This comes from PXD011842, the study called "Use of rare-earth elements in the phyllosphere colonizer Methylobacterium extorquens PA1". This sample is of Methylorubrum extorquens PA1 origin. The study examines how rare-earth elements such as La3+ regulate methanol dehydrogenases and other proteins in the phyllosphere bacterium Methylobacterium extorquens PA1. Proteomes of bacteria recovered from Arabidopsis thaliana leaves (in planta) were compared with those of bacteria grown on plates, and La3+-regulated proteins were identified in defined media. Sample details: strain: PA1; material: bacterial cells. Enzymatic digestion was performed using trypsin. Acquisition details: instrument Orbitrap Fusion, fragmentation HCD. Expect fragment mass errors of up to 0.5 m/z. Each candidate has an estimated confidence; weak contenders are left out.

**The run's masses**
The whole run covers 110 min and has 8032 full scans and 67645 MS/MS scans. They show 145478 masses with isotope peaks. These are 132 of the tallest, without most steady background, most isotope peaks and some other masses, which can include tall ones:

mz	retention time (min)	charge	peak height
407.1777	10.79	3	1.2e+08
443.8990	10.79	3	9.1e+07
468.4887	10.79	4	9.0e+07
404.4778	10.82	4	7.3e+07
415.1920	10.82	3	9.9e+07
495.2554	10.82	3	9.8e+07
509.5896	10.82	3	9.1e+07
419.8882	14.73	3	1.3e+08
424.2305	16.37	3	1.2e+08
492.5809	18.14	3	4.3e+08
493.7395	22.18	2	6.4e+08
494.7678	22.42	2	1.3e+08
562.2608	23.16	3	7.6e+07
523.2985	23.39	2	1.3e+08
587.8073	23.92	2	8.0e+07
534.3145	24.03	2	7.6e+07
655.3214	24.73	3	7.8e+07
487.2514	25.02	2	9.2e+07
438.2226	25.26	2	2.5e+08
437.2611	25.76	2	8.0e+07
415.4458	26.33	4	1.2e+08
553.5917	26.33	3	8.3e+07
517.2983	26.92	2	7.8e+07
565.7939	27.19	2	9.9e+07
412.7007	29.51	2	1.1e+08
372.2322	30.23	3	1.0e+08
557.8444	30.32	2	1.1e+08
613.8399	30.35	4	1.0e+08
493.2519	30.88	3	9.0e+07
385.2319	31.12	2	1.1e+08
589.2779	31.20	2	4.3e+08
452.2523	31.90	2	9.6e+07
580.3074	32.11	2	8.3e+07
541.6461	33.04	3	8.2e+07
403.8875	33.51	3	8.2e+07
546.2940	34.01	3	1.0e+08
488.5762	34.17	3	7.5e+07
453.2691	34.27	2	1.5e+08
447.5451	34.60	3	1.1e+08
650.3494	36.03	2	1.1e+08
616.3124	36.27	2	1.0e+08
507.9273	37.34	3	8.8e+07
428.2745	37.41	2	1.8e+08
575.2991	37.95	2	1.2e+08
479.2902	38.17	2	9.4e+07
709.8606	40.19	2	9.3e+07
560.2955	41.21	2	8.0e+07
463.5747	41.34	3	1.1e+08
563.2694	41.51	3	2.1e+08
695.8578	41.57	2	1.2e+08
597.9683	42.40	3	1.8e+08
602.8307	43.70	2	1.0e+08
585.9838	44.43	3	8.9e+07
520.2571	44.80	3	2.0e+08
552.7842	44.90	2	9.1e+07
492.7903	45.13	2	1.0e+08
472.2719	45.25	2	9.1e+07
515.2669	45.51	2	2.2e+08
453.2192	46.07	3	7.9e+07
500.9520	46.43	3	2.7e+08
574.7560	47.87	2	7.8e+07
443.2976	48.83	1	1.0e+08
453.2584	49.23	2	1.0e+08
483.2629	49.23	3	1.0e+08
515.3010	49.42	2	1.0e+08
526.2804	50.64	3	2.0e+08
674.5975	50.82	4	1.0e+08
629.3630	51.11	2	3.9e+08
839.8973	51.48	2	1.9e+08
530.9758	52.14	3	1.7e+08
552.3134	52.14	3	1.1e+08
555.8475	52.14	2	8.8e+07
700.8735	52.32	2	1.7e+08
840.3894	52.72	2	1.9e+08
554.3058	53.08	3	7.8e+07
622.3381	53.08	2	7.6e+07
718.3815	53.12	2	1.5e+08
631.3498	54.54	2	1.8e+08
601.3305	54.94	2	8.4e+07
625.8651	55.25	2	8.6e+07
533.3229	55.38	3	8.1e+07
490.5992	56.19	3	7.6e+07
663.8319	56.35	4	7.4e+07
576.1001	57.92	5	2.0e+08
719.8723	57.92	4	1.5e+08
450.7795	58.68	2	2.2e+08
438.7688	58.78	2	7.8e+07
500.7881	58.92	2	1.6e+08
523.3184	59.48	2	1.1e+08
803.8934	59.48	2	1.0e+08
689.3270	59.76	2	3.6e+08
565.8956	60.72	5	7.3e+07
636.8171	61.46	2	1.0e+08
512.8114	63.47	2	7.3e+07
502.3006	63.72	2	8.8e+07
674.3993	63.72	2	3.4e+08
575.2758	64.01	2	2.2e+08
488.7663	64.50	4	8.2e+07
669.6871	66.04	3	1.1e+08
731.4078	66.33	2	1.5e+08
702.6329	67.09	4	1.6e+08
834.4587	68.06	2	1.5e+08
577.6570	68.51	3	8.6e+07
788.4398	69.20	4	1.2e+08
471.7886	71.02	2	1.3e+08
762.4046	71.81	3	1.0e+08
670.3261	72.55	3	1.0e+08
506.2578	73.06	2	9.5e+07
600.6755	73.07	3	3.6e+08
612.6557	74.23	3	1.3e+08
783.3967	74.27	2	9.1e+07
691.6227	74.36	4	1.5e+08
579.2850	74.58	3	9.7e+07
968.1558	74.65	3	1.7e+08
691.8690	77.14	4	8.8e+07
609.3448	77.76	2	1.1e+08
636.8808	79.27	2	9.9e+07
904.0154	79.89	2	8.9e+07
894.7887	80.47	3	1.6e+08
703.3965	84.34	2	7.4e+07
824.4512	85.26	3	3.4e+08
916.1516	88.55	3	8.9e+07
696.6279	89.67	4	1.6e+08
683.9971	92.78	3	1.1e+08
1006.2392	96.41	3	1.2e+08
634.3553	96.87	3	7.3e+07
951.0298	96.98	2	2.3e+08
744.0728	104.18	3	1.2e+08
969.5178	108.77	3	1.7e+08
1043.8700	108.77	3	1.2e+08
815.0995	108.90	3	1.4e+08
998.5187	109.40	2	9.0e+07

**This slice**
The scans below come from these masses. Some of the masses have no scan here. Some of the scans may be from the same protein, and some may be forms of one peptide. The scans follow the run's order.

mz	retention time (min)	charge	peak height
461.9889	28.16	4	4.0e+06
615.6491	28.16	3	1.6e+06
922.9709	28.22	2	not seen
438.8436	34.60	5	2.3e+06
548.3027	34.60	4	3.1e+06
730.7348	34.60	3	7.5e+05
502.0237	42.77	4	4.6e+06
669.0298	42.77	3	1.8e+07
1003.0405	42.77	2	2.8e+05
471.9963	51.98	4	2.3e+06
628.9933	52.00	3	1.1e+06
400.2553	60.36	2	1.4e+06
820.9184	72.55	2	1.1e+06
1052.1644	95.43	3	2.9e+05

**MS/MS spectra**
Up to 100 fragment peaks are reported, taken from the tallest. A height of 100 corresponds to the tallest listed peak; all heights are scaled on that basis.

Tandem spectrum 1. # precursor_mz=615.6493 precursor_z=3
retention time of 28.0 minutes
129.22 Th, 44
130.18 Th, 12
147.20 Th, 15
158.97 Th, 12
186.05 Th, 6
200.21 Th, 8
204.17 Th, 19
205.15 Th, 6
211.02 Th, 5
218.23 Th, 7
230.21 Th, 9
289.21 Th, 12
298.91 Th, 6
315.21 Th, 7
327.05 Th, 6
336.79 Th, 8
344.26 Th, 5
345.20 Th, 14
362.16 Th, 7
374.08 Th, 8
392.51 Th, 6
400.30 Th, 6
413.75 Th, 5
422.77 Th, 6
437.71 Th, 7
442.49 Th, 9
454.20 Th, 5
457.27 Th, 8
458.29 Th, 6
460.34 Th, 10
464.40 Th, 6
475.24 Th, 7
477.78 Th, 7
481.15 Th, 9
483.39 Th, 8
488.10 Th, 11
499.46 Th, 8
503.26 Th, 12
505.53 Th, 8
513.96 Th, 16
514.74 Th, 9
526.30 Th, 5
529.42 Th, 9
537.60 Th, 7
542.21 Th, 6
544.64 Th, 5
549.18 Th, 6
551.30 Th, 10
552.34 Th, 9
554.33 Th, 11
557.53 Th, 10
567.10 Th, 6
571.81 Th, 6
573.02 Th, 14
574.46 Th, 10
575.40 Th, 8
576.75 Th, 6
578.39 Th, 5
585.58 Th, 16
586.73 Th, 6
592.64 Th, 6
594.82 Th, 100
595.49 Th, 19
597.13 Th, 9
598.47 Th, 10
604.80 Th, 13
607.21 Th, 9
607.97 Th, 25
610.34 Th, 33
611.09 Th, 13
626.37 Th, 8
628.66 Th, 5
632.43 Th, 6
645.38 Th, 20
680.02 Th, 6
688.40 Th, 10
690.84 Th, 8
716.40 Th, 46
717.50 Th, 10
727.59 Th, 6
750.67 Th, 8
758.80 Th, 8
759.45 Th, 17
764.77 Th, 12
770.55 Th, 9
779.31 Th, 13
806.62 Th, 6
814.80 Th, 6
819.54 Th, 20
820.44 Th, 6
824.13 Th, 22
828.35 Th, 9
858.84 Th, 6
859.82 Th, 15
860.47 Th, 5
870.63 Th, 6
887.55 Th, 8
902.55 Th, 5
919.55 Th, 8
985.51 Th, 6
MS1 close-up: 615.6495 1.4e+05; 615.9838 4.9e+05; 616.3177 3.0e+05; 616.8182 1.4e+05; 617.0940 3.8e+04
Peptide call: KAEHEGFKVMNVADAAK 0.99
Protein: Ketol-acid reductoisomerase (NADP(+)) (ilvC, A9VZF3, Methylorubrum extorquens)
Labelled peaks: 129.22 (y1-H2O); 147.20 (y1); 218.23 (y2); 289.21 (y3); 457.27 (y5-H2O); 464.40 (b8^2); 475.24 (y5); 513.96 (b9^2); 574.46 (y6); 595.49 (b5); 688.40 (y7); 690.84 (y13^2); 758.80 (y14^2); 779.31 (b14^2); 819.54 (y8); 820.44 (y8 M+1)

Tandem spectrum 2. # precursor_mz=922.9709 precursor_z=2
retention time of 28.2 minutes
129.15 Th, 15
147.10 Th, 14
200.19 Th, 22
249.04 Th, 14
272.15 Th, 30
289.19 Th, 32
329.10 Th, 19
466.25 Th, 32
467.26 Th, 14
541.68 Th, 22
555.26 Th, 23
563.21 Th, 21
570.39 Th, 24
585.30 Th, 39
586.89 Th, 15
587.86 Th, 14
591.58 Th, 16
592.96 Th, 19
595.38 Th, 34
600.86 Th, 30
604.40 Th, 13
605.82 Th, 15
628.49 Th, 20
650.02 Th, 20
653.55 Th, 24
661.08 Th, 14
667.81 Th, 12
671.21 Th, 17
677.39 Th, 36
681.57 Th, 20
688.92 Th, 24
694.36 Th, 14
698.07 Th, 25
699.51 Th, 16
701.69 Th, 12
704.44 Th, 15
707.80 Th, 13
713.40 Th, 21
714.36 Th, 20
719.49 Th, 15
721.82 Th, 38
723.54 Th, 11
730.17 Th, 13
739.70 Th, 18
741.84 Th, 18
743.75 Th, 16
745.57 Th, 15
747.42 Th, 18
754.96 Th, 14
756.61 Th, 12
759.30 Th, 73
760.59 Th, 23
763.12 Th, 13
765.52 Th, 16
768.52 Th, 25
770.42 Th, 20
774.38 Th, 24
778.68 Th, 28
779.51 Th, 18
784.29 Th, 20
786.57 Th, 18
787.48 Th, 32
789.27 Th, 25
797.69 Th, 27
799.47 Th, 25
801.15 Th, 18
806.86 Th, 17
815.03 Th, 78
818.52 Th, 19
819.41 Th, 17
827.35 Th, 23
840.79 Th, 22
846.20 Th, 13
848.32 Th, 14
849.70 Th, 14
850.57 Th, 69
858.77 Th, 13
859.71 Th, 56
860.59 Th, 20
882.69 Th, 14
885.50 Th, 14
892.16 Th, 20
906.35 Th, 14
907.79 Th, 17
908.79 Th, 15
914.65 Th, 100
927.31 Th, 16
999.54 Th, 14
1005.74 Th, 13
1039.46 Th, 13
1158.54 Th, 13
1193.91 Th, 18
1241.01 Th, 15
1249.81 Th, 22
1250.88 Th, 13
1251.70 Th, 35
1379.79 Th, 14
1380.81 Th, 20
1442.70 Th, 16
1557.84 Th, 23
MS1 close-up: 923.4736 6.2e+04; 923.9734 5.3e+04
Same neutral mass as scan 1, in a different charge state and at about the same time. Recurring here: scan 1's b5, y1, y3 and y14^2.
Peptide call: KAEHEGFKVMNVADAAK 0.99
Protein: Ketol-acid reductoisomerase (NADP(+)) (ilvC, A9VZF3, Methylorubrum extorquens)
Labelled peaks: 129.15 (y1-H2O); 147.10 (y1); 200.19 (b2); 272.15 (y3-NH3); 289.19 (y3); 329.10 (b3); 466.25 (b4); 467.26 (b4 M+1); 595.38 (b5); 721.82 (b13^2); 759.30 (y14^2); 799.47 (b7); 1379.79 (y13)

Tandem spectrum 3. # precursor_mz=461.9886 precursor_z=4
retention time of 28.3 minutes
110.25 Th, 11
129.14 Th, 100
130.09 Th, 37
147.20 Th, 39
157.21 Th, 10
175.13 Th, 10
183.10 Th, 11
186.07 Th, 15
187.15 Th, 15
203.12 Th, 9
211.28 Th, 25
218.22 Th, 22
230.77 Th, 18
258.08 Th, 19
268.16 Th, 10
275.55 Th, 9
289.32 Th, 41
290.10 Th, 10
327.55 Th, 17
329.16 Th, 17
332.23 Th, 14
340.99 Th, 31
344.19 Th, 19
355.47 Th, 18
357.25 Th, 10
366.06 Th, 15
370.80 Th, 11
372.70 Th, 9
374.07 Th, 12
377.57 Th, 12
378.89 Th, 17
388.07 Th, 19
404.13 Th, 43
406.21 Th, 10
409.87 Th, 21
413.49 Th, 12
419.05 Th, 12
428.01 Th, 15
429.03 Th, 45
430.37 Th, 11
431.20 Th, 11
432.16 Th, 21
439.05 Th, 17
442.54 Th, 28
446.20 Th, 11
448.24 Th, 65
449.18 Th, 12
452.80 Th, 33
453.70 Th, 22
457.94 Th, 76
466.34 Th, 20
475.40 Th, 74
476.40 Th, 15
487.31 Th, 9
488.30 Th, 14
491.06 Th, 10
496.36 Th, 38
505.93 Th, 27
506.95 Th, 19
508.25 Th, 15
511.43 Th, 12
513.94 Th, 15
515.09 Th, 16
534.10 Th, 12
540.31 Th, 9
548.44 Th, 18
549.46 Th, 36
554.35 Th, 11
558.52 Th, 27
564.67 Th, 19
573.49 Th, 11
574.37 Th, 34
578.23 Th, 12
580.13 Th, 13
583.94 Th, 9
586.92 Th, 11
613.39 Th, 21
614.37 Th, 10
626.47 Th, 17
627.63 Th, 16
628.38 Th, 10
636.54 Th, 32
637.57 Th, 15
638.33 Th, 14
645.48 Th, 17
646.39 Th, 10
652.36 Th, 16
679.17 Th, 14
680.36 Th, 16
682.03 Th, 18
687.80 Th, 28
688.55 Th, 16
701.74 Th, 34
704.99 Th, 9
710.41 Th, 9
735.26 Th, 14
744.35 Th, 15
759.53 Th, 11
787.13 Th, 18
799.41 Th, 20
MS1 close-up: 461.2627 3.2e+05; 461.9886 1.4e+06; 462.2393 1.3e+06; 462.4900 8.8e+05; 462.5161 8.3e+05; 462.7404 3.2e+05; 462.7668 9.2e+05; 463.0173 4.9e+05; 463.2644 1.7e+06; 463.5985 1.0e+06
The same neutral mass as scan 1, at another charge and at about the same time. Shared peaks include that scan's y1, y2, y3, y5 and y6.
Peptide call: KAEHEGFKVMNVADAAK 0.99
Protein: Ketol-acid reductoisomerase (NADP(+)) (ilvC, A9VZF3, Methylorubrum extorquens)
Labelled peaks: 129.14 (y1-H2O); 147.20 (y1); 218.22 (y2); 289.32 (y3); 329.16 (b3); 404.13 (y4); 466.34 (b4); 475.40 (y5); 476.40 (y5 M+1); 549.46 (y15^3); 574.37 (y6); 636.54 (b11^2); 652.36 (b6); 799.41 (b7)

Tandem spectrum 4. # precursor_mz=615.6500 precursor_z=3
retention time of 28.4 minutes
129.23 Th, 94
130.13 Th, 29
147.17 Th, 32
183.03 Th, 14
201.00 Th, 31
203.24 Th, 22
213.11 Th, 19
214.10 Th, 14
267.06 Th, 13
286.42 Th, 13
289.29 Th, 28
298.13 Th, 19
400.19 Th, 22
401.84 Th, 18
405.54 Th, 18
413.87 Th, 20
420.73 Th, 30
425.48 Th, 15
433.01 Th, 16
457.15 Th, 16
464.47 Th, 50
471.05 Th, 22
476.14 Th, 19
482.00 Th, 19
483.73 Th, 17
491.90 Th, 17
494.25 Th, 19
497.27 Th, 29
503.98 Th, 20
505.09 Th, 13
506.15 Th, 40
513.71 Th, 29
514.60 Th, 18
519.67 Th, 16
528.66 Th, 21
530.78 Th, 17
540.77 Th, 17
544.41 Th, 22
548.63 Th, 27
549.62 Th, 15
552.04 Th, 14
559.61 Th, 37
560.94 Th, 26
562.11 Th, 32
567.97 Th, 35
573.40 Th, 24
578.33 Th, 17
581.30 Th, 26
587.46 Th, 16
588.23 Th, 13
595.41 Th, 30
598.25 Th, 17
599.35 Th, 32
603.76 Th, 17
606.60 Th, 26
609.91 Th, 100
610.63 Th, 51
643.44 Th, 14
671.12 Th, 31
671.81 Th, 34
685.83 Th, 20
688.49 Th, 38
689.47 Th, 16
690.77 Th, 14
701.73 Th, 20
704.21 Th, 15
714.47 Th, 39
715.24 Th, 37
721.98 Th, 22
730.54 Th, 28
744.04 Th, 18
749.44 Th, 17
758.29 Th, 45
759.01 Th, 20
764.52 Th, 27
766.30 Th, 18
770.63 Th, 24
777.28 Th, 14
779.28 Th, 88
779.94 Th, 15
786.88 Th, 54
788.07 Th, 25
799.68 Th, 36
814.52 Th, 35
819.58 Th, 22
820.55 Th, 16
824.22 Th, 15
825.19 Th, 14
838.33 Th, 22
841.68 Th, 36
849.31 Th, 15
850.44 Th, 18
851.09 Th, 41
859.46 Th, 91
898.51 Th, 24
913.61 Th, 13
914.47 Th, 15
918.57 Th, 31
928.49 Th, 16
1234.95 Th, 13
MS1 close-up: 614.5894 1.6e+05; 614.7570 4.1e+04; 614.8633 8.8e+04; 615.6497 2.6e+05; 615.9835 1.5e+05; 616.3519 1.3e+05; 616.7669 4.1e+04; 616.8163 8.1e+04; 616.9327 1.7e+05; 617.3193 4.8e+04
Same neutral mass as scan 2, in a different charge state and at about the same time. The peaks in common include that scan's b5, b7, y1, y3 and y14^2.
Peptide call: KAEHEGFKVMNVADAAK 0.99
Protein: Ketol-acid reductoisomerase (NADP(+)) (ilvC, A9VZF3, Methylorubrum extorquens)
Labelled peaks: 129.23 (y1-H2O); 147.17 (y1); 289.29 (y3); 464.47 (b8^2); 578.33 (b5-NH3); 595.41 (b5); 609.91 (p-H2O^3); 688.49 (y7); 689.47 (y7 M+1); 690.77 (y13^2); 759.01 (y14^2); 779.28 (b14^2); 799.68 (b7); 814.52 (b15^2); 819.58 (y8); 918.57 (y9)

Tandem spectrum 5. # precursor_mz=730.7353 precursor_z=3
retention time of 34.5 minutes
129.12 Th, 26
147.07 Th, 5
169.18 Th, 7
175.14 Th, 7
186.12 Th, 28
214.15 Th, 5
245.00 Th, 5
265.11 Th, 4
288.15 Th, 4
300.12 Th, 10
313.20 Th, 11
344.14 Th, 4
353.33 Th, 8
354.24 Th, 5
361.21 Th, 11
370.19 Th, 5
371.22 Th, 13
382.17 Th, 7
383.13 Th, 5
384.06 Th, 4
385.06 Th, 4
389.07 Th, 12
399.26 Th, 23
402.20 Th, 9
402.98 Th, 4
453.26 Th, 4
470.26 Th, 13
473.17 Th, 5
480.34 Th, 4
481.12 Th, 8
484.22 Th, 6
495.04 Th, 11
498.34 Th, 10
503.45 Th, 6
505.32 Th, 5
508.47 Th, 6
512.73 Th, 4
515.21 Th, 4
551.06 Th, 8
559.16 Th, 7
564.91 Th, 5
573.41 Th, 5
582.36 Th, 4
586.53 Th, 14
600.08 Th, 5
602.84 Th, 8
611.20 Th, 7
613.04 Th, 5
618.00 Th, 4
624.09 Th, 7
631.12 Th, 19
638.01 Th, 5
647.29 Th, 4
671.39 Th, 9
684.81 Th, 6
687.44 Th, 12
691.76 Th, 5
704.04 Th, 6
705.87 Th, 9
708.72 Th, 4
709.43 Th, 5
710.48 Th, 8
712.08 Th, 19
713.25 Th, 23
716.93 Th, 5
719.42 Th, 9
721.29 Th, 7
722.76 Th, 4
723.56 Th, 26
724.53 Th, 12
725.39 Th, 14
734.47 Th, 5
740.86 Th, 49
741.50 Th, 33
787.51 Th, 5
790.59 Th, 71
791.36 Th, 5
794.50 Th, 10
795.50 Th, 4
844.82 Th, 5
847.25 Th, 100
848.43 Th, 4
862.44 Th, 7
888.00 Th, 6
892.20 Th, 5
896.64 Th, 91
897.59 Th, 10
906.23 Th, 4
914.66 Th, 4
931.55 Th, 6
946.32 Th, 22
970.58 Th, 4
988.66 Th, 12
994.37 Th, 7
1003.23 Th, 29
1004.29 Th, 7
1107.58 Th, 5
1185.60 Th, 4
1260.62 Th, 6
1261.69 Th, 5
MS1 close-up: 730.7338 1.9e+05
Peptide call: GKNVVIVGYGSQGHAHALNLR 0.99
Protein: Ketol-acid reductoisomerase (NADP(+)) (ilvC, A9VZF3, Methylorubrum extorquens)
Labelled peaks: 169.18 (b2-NH3); 175.14 (y1); 186.12 (b2); 300.12 (b3); 399.26 (b4); 402.20 (y3 or y11^3); 480.34 (b5-H2O); 498.34 (b5); 586.53 (y5); 710.48 (b7); 712.08 (y20^3); 723.56 (y6); 724.53 (y6 M+1); 734.47 (b15^2); 740.86 (y14^2); 790.59 (y15^2); 794.50 (y7); 795.50 (y7 M+1); 847.25 (y16^2); 896.64 (y17^2); 931.55 (y8); 946.32 (y18^2); 988.66 (y9); 1003.23 (y19^2); 1260.62 (y12); 1261.69 (y12 M+1)

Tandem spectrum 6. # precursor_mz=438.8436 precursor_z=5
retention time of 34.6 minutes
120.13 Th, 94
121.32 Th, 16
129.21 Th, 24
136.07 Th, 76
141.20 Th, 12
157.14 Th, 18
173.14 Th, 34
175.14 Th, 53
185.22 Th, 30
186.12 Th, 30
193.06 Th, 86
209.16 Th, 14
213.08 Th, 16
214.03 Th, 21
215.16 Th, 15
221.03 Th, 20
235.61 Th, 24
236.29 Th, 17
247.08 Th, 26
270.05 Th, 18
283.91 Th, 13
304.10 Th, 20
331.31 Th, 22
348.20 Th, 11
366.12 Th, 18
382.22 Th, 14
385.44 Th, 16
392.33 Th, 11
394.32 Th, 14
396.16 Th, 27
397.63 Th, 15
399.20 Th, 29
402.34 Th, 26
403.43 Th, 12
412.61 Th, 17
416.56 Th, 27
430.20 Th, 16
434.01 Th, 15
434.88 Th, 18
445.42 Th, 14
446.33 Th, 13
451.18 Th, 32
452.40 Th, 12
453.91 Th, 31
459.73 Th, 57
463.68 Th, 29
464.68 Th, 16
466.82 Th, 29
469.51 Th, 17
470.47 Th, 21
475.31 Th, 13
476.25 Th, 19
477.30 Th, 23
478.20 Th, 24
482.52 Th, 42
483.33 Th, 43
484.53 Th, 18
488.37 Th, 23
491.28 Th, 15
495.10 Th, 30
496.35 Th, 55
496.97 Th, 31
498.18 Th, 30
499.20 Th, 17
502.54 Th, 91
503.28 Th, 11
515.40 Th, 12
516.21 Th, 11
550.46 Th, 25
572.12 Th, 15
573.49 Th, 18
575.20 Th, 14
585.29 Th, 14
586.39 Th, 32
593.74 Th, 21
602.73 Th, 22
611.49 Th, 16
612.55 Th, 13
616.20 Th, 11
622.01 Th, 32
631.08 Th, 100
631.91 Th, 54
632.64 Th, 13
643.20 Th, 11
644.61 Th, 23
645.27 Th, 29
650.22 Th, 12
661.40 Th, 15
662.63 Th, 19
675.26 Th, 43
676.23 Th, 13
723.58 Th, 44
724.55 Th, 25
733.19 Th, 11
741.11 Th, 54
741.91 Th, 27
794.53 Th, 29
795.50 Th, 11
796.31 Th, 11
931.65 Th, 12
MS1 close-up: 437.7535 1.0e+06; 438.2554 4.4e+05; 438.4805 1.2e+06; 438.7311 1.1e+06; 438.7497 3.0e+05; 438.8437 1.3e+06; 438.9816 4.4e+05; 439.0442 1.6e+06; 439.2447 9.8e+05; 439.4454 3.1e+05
Same neutral mass as scan 5, at another charge and at about the same time. Shared peaks include scan 5's b2, b4, y1, y5, y6, y7, y8 and y14^2.
Peptide call: GKNVVIVGYGSQGHAHALNLR 0.99
Protein: Ketol-acid reductoisomerase (NADP(+)) (ilvC, A9VZF3, Methylorubrum extorquens)
Labelled peaks: 136.07 (imm. Y); 157.14 (y1-H2O); 175.14 (y1); 186.12 (b2); 382.22 (b4-NH3); 399.20 (b4); 402.34 (y3); 515.40 (y4); 586.39 (y5); 611.49 (b6); 631.08 (y12^2 or y18^3); 723.58 (y6); 724.55 (y6 M+1); 741.11 (y14^2); 794.53 (y7); 795.50 (y7 M+1); 931.65 (y8)

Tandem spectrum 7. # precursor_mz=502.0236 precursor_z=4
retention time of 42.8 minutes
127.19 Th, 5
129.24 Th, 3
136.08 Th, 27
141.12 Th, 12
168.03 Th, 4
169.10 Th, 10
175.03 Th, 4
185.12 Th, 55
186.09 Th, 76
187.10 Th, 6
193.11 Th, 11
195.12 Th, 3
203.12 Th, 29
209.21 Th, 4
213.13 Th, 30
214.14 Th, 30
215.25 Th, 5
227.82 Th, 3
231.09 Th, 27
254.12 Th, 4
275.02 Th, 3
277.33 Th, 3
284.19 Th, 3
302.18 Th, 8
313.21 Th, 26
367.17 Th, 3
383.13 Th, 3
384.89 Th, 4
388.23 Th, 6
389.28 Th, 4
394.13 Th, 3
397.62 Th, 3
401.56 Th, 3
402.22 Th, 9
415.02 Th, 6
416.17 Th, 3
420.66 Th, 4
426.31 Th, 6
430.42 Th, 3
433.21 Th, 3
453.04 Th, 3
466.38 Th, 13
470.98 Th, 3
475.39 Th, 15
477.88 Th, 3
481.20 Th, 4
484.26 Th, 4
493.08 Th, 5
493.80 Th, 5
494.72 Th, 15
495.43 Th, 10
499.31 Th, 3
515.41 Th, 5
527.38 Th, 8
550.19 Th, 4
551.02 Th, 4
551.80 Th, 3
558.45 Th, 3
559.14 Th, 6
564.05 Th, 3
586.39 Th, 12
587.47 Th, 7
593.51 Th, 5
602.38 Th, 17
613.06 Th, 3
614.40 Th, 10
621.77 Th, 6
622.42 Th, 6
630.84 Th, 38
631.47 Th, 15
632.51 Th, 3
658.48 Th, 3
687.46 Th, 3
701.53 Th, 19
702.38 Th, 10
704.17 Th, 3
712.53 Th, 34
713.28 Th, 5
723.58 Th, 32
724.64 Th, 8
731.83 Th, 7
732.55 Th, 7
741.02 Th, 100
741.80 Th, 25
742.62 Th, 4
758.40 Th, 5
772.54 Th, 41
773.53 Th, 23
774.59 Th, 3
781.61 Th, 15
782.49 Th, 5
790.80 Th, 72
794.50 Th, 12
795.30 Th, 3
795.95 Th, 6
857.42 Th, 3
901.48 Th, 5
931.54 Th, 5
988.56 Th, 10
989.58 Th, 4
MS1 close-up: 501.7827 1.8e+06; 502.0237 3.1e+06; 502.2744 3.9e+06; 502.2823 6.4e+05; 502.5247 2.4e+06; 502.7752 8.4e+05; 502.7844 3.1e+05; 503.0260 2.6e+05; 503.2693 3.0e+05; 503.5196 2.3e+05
Against scan 6, the neutral mass is about 185.12 Da lighter. The peaks in common include scan 6's y3, y4, y5, y6, y7, y8 and y14^2. Moved by the same mass: scan 6's b6 to 426.31 (b4 here).
Peptide call: NVVIVGYGSQGHAHALNLR 0.99
Protein: Ketol-acid reductoisomerase (NADP(+)) (ilvC, A9VZF3, Methylorubrum extorquens)
Labelled peaks: 136.08 (imm. Y); 186.09 (a2); 313.21 (b3); 402.22 (y3); 426.31 (b4); 466.38 (y8^2); 475.39 (y13^3); 494.72 (y9^2); 515.41 (y4); 586.39 (y5); 602.38 (y11^2); 630.84 (y12^2); 701.53 (b14-H2O^2); 712.53 (y13^2); 723.58 (y6); 724.64 (y6 M+1); 741.02 (y14^2); 781.61 (y15-H2O^2); 790.80 (y15^2); 794.50 (y7); 931.54 (y8); 988.56 (y9); 989.58 (y9 M+1)

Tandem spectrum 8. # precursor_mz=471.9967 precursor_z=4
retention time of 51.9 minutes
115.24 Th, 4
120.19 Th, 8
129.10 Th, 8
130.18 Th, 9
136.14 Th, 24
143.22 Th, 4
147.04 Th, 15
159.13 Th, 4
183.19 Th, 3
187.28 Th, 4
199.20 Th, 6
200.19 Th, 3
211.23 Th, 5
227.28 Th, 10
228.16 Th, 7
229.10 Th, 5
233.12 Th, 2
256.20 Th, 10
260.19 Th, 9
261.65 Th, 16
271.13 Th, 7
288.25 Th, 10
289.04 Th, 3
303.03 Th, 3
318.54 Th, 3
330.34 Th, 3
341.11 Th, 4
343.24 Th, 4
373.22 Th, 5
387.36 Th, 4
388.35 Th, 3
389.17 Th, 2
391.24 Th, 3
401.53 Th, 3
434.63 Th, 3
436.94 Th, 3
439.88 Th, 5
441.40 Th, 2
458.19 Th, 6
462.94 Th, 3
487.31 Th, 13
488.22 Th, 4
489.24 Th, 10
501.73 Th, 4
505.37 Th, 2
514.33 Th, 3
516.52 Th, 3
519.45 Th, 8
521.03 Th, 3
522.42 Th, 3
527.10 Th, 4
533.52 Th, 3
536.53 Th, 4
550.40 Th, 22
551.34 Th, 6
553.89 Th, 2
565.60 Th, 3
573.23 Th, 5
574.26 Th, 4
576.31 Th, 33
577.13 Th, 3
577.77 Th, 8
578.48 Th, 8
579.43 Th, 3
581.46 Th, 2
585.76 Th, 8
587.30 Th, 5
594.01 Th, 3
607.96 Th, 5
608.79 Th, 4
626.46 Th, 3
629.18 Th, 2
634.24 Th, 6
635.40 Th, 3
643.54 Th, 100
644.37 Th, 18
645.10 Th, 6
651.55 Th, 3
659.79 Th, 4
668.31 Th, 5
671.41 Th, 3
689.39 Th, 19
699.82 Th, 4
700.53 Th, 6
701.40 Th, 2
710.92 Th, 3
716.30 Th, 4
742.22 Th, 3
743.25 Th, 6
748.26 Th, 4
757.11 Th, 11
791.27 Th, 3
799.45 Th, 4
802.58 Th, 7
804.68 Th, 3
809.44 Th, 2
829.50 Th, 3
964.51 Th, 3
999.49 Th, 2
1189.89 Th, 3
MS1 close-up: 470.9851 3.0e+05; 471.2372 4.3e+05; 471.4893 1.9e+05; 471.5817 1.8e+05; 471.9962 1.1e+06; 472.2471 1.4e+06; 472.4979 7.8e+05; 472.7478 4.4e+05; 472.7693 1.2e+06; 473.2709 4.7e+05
Peptide call: MRVYYDRDADLNLIK 0.99
Protein: Ketol-acid reductoisomerase (NADP(+)) (ilvC, A9VZF3, Methylorubrum extorquens)
Labelled peaks: 129.10 (y1-H2O); 130.18 (y1-NH3); 136.14 (imm. Y); 147.04 (y1); 260.19 (y2); 288.25 (b2); 373.22 (y3); 387.36 (b3); 487.31 (y4); 488.22 (y4 M+1); 550.40 (b8^2 or b4); 585.76 (b9^2); 643.54 (b10^2); 757.11 (b12^2)

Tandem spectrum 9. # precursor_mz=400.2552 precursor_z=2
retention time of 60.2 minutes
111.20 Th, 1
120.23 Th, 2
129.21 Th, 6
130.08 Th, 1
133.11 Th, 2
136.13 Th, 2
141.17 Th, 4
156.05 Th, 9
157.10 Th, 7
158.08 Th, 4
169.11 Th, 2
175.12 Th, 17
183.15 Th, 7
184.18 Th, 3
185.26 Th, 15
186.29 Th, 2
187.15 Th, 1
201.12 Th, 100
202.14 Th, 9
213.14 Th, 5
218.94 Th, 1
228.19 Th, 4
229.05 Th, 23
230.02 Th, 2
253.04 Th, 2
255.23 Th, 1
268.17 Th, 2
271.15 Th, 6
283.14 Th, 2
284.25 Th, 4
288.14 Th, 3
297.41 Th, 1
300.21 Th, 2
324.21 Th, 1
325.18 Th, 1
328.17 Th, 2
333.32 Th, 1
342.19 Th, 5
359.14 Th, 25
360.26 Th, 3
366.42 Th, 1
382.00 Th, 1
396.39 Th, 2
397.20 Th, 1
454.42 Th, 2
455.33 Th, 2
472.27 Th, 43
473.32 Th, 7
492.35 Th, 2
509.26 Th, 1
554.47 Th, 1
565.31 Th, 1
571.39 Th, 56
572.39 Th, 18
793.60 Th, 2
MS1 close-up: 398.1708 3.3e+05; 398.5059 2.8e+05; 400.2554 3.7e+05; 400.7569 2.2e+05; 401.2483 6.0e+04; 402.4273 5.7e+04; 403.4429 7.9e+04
Peptide call: DIVIALR 0.98
Protein: Ketol-acid reductoisomerase (NADP(+)) (ilvC, A9VZF3, Methylorubrum extorquens)
Labelled peaks: 175.12 (y1); 201.12 (a2); 229.05 (b2); 271.15 (y2-NH3); 288.14 (y2); 328.17 (b3); 342.19 (y3-NH3); 359.14 (y3); 360.26 (y3 M+1); 455.33 (y4-NH3); 472.27 (y4); 473.32 (y4 M+1); 571.39 (y5); 572.39 (y5 M+1)

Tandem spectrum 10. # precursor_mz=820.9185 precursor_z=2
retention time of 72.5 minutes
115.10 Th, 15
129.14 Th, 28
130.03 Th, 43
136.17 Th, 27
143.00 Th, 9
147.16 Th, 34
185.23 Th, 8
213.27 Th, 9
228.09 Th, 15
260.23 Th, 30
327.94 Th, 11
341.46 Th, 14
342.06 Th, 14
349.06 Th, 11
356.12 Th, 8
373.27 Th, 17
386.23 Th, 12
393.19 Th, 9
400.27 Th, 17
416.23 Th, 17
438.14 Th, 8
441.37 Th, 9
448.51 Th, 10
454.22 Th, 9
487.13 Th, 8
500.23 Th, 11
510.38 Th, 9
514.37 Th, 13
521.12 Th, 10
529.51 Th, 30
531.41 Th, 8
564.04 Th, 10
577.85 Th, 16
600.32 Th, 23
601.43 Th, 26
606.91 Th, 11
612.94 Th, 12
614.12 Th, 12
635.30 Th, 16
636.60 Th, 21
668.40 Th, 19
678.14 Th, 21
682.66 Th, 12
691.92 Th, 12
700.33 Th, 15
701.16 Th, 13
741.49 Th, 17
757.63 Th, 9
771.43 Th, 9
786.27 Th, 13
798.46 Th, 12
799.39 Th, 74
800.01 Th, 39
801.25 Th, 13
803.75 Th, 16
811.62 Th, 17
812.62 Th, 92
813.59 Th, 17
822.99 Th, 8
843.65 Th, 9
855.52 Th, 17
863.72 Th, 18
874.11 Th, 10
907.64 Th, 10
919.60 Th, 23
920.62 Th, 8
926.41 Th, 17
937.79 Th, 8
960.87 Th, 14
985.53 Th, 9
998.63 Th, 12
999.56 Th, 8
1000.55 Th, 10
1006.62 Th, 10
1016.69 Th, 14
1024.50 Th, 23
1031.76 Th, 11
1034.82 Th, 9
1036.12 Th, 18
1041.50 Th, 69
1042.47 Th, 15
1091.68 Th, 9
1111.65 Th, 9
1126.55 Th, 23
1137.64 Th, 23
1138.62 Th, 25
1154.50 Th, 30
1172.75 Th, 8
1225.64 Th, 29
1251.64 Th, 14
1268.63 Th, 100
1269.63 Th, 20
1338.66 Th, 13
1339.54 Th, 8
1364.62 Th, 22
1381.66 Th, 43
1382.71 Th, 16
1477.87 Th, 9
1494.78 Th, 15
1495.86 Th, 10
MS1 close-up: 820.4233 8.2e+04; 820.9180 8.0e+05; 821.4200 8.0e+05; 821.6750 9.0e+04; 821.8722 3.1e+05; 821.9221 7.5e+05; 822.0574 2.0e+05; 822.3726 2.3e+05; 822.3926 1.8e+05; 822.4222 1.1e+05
Against scan 8, the neutral mass is about 244.14 Da lighter. The peaks in common include that scan's y1, y2 and y3. Shifted by that mass: that scan's b3 to 143.00 (b1 here).
Peptide call: (carb)-VYYDRDADLNLIK 0.70
Protein: Ketol-acid reductoisomerase (NADP(+)) (ilvC, A9VZF3, Methylorubrum extorquens), if the peptide is right
Labelled peaks: 115.10 (a1); 129.14 (y1-H2O); 136.17 (imm. Y); 143.00 (b1); 147.16 (y1); 260.23 (y2); 373.27 (y3); 529.51 (y9^2); 600.32 (y5); 668.40 (y11^2); 855.52 (b6); 926.41 (b7); 1041.50 (b8); 1042.47 (b8 M+1); 1126.55 (a9); 1154.50 (b9); 1172.75 (y10); 1268.63 (b10); 1269.63 (b10 M+1); 1364.62 (b11-NH3); 1381.66 (b11); 1382.71 (b11 M+1); 1494.78 (b12); 1495.86 (b12 M+1)

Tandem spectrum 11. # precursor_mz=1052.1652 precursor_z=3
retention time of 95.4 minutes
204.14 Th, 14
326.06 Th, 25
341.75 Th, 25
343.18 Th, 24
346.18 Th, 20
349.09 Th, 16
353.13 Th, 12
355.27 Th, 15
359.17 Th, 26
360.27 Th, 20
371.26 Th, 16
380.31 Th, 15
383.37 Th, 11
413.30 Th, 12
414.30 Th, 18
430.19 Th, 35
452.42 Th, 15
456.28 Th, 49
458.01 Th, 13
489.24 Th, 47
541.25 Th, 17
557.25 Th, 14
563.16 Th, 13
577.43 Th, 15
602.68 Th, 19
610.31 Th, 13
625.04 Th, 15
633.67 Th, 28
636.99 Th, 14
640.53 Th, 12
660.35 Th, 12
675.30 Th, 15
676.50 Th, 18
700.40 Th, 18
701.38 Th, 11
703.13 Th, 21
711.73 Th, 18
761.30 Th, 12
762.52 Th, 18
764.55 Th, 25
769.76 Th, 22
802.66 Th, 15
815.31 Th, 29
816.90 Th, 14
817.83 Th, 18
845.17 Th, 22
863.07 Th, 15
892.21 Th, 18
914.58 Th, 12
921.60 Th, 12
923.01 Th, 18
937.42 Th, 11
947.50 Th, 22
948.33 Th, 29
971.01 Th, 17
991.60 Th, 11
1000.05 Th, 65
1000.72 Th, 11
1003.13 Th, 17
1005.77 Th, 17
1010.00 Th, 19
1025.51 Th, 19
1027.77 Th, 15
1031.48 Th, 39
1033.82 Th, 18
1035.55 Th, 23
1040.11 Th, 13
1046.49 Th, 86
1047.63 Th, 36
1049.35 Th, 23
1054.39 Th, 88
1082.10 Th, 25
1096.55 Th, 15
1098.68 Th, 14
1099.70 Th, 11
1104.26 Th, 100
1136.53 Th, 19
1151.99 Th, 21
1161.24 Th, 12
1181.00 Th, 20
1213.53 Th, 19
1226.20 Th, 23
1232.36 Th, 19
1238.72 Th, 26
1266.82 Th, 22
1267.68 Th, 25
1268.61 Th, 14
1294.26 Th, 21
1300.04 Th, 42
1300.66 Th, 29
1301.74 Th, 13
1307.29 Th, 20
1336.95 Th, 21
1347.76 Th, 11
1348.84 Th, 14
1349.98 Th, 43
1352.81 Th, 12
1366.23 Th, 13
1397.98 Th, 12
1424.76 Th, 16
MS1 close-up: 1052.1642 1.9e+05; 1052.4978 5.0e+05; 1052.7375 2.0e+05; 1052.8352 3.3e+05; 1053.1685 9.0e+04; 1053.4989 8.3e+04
Peptide call: WGDVVM(ox)MLTPDELQGDIYKESLEPNMK 0.75; alternatively WGDVVMM(ox)LTPDELQGDIYKESLEPNMK 0.15
Protein: Ketol-acid reductoisomerase (NADP(+)) (ilvC, A9VZF3, Methylorubrum extorquens)
Labelled peaks for the leading candidate: 359.17 (b3); 430.19 (a4); 489.24 (y4); 557.25 (b5); 762.52 (y13^2); 845.17 (b15^2); 947.50 (y8 or y16^2); 948.33 (b8); 1031.48 (b18-H2O^2 or b9-H2O); 1046.49 (p-H2O^3); 1049.35 (b9); 1104.26 (y19^2); 1226.20 (y21^2); 1238.72 (y10); 1300.04 (y22^2)

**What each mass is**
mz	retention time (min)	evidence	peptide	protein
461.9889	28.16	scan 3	KAEHEGFKVMNVADAAK	ilvC
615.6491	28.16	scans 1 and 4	KAEHEGFKVMNVADAAK	ilvC
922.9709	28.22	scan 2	KAEHEGFKVMNVADAAK	ilvC
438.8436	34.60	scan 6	GKNVVIVGYGSQGHAHALNLR	ilvC
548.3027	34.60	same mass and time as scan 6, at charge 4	GKNVVIVGYGSQGHAHALNLR	ilvC
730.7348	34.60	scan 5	GKNVVIVGYGSQGHAHALNLR	ilvC
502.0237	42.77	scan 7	NVVIVGYGSQGHAHALNLR	ilvC
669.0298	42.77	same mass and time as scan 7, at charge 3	NVVIVGYGSQGHAHALNLR	ilvC
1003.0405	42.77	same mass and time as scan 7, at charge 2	NVVIVGYGSQGHAHALNLR	ilvC
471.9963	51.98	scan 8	MRVYYDRDADLNLIK	ilvC
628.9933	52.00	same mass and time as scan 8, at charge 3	MRVYYDRDADLNLIK	ilvC
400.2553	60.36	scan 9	DIVIALR	ilvC
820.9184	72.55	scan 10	(carb)-VYYDRDADLNLIK (uncertain)	ilvC, if the peptide is right
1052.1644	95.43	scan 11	WGDVVM(ox)MLTPDELQGDIYKESLEPNMK (site uncertain)	ilvC

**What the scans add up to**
- Scans 1, 2, 3, 4, 5, 6, 7, 8, 9 and 11: 6 peptides of Ketol-acid reductoisomerase (NADP(+)) (ilvC, A9VZF3, Methylorubrum extorquens). These scans cover residues 1-36, 42-48 and 56-99 of its 339 residues. Scan 10 may belong here too.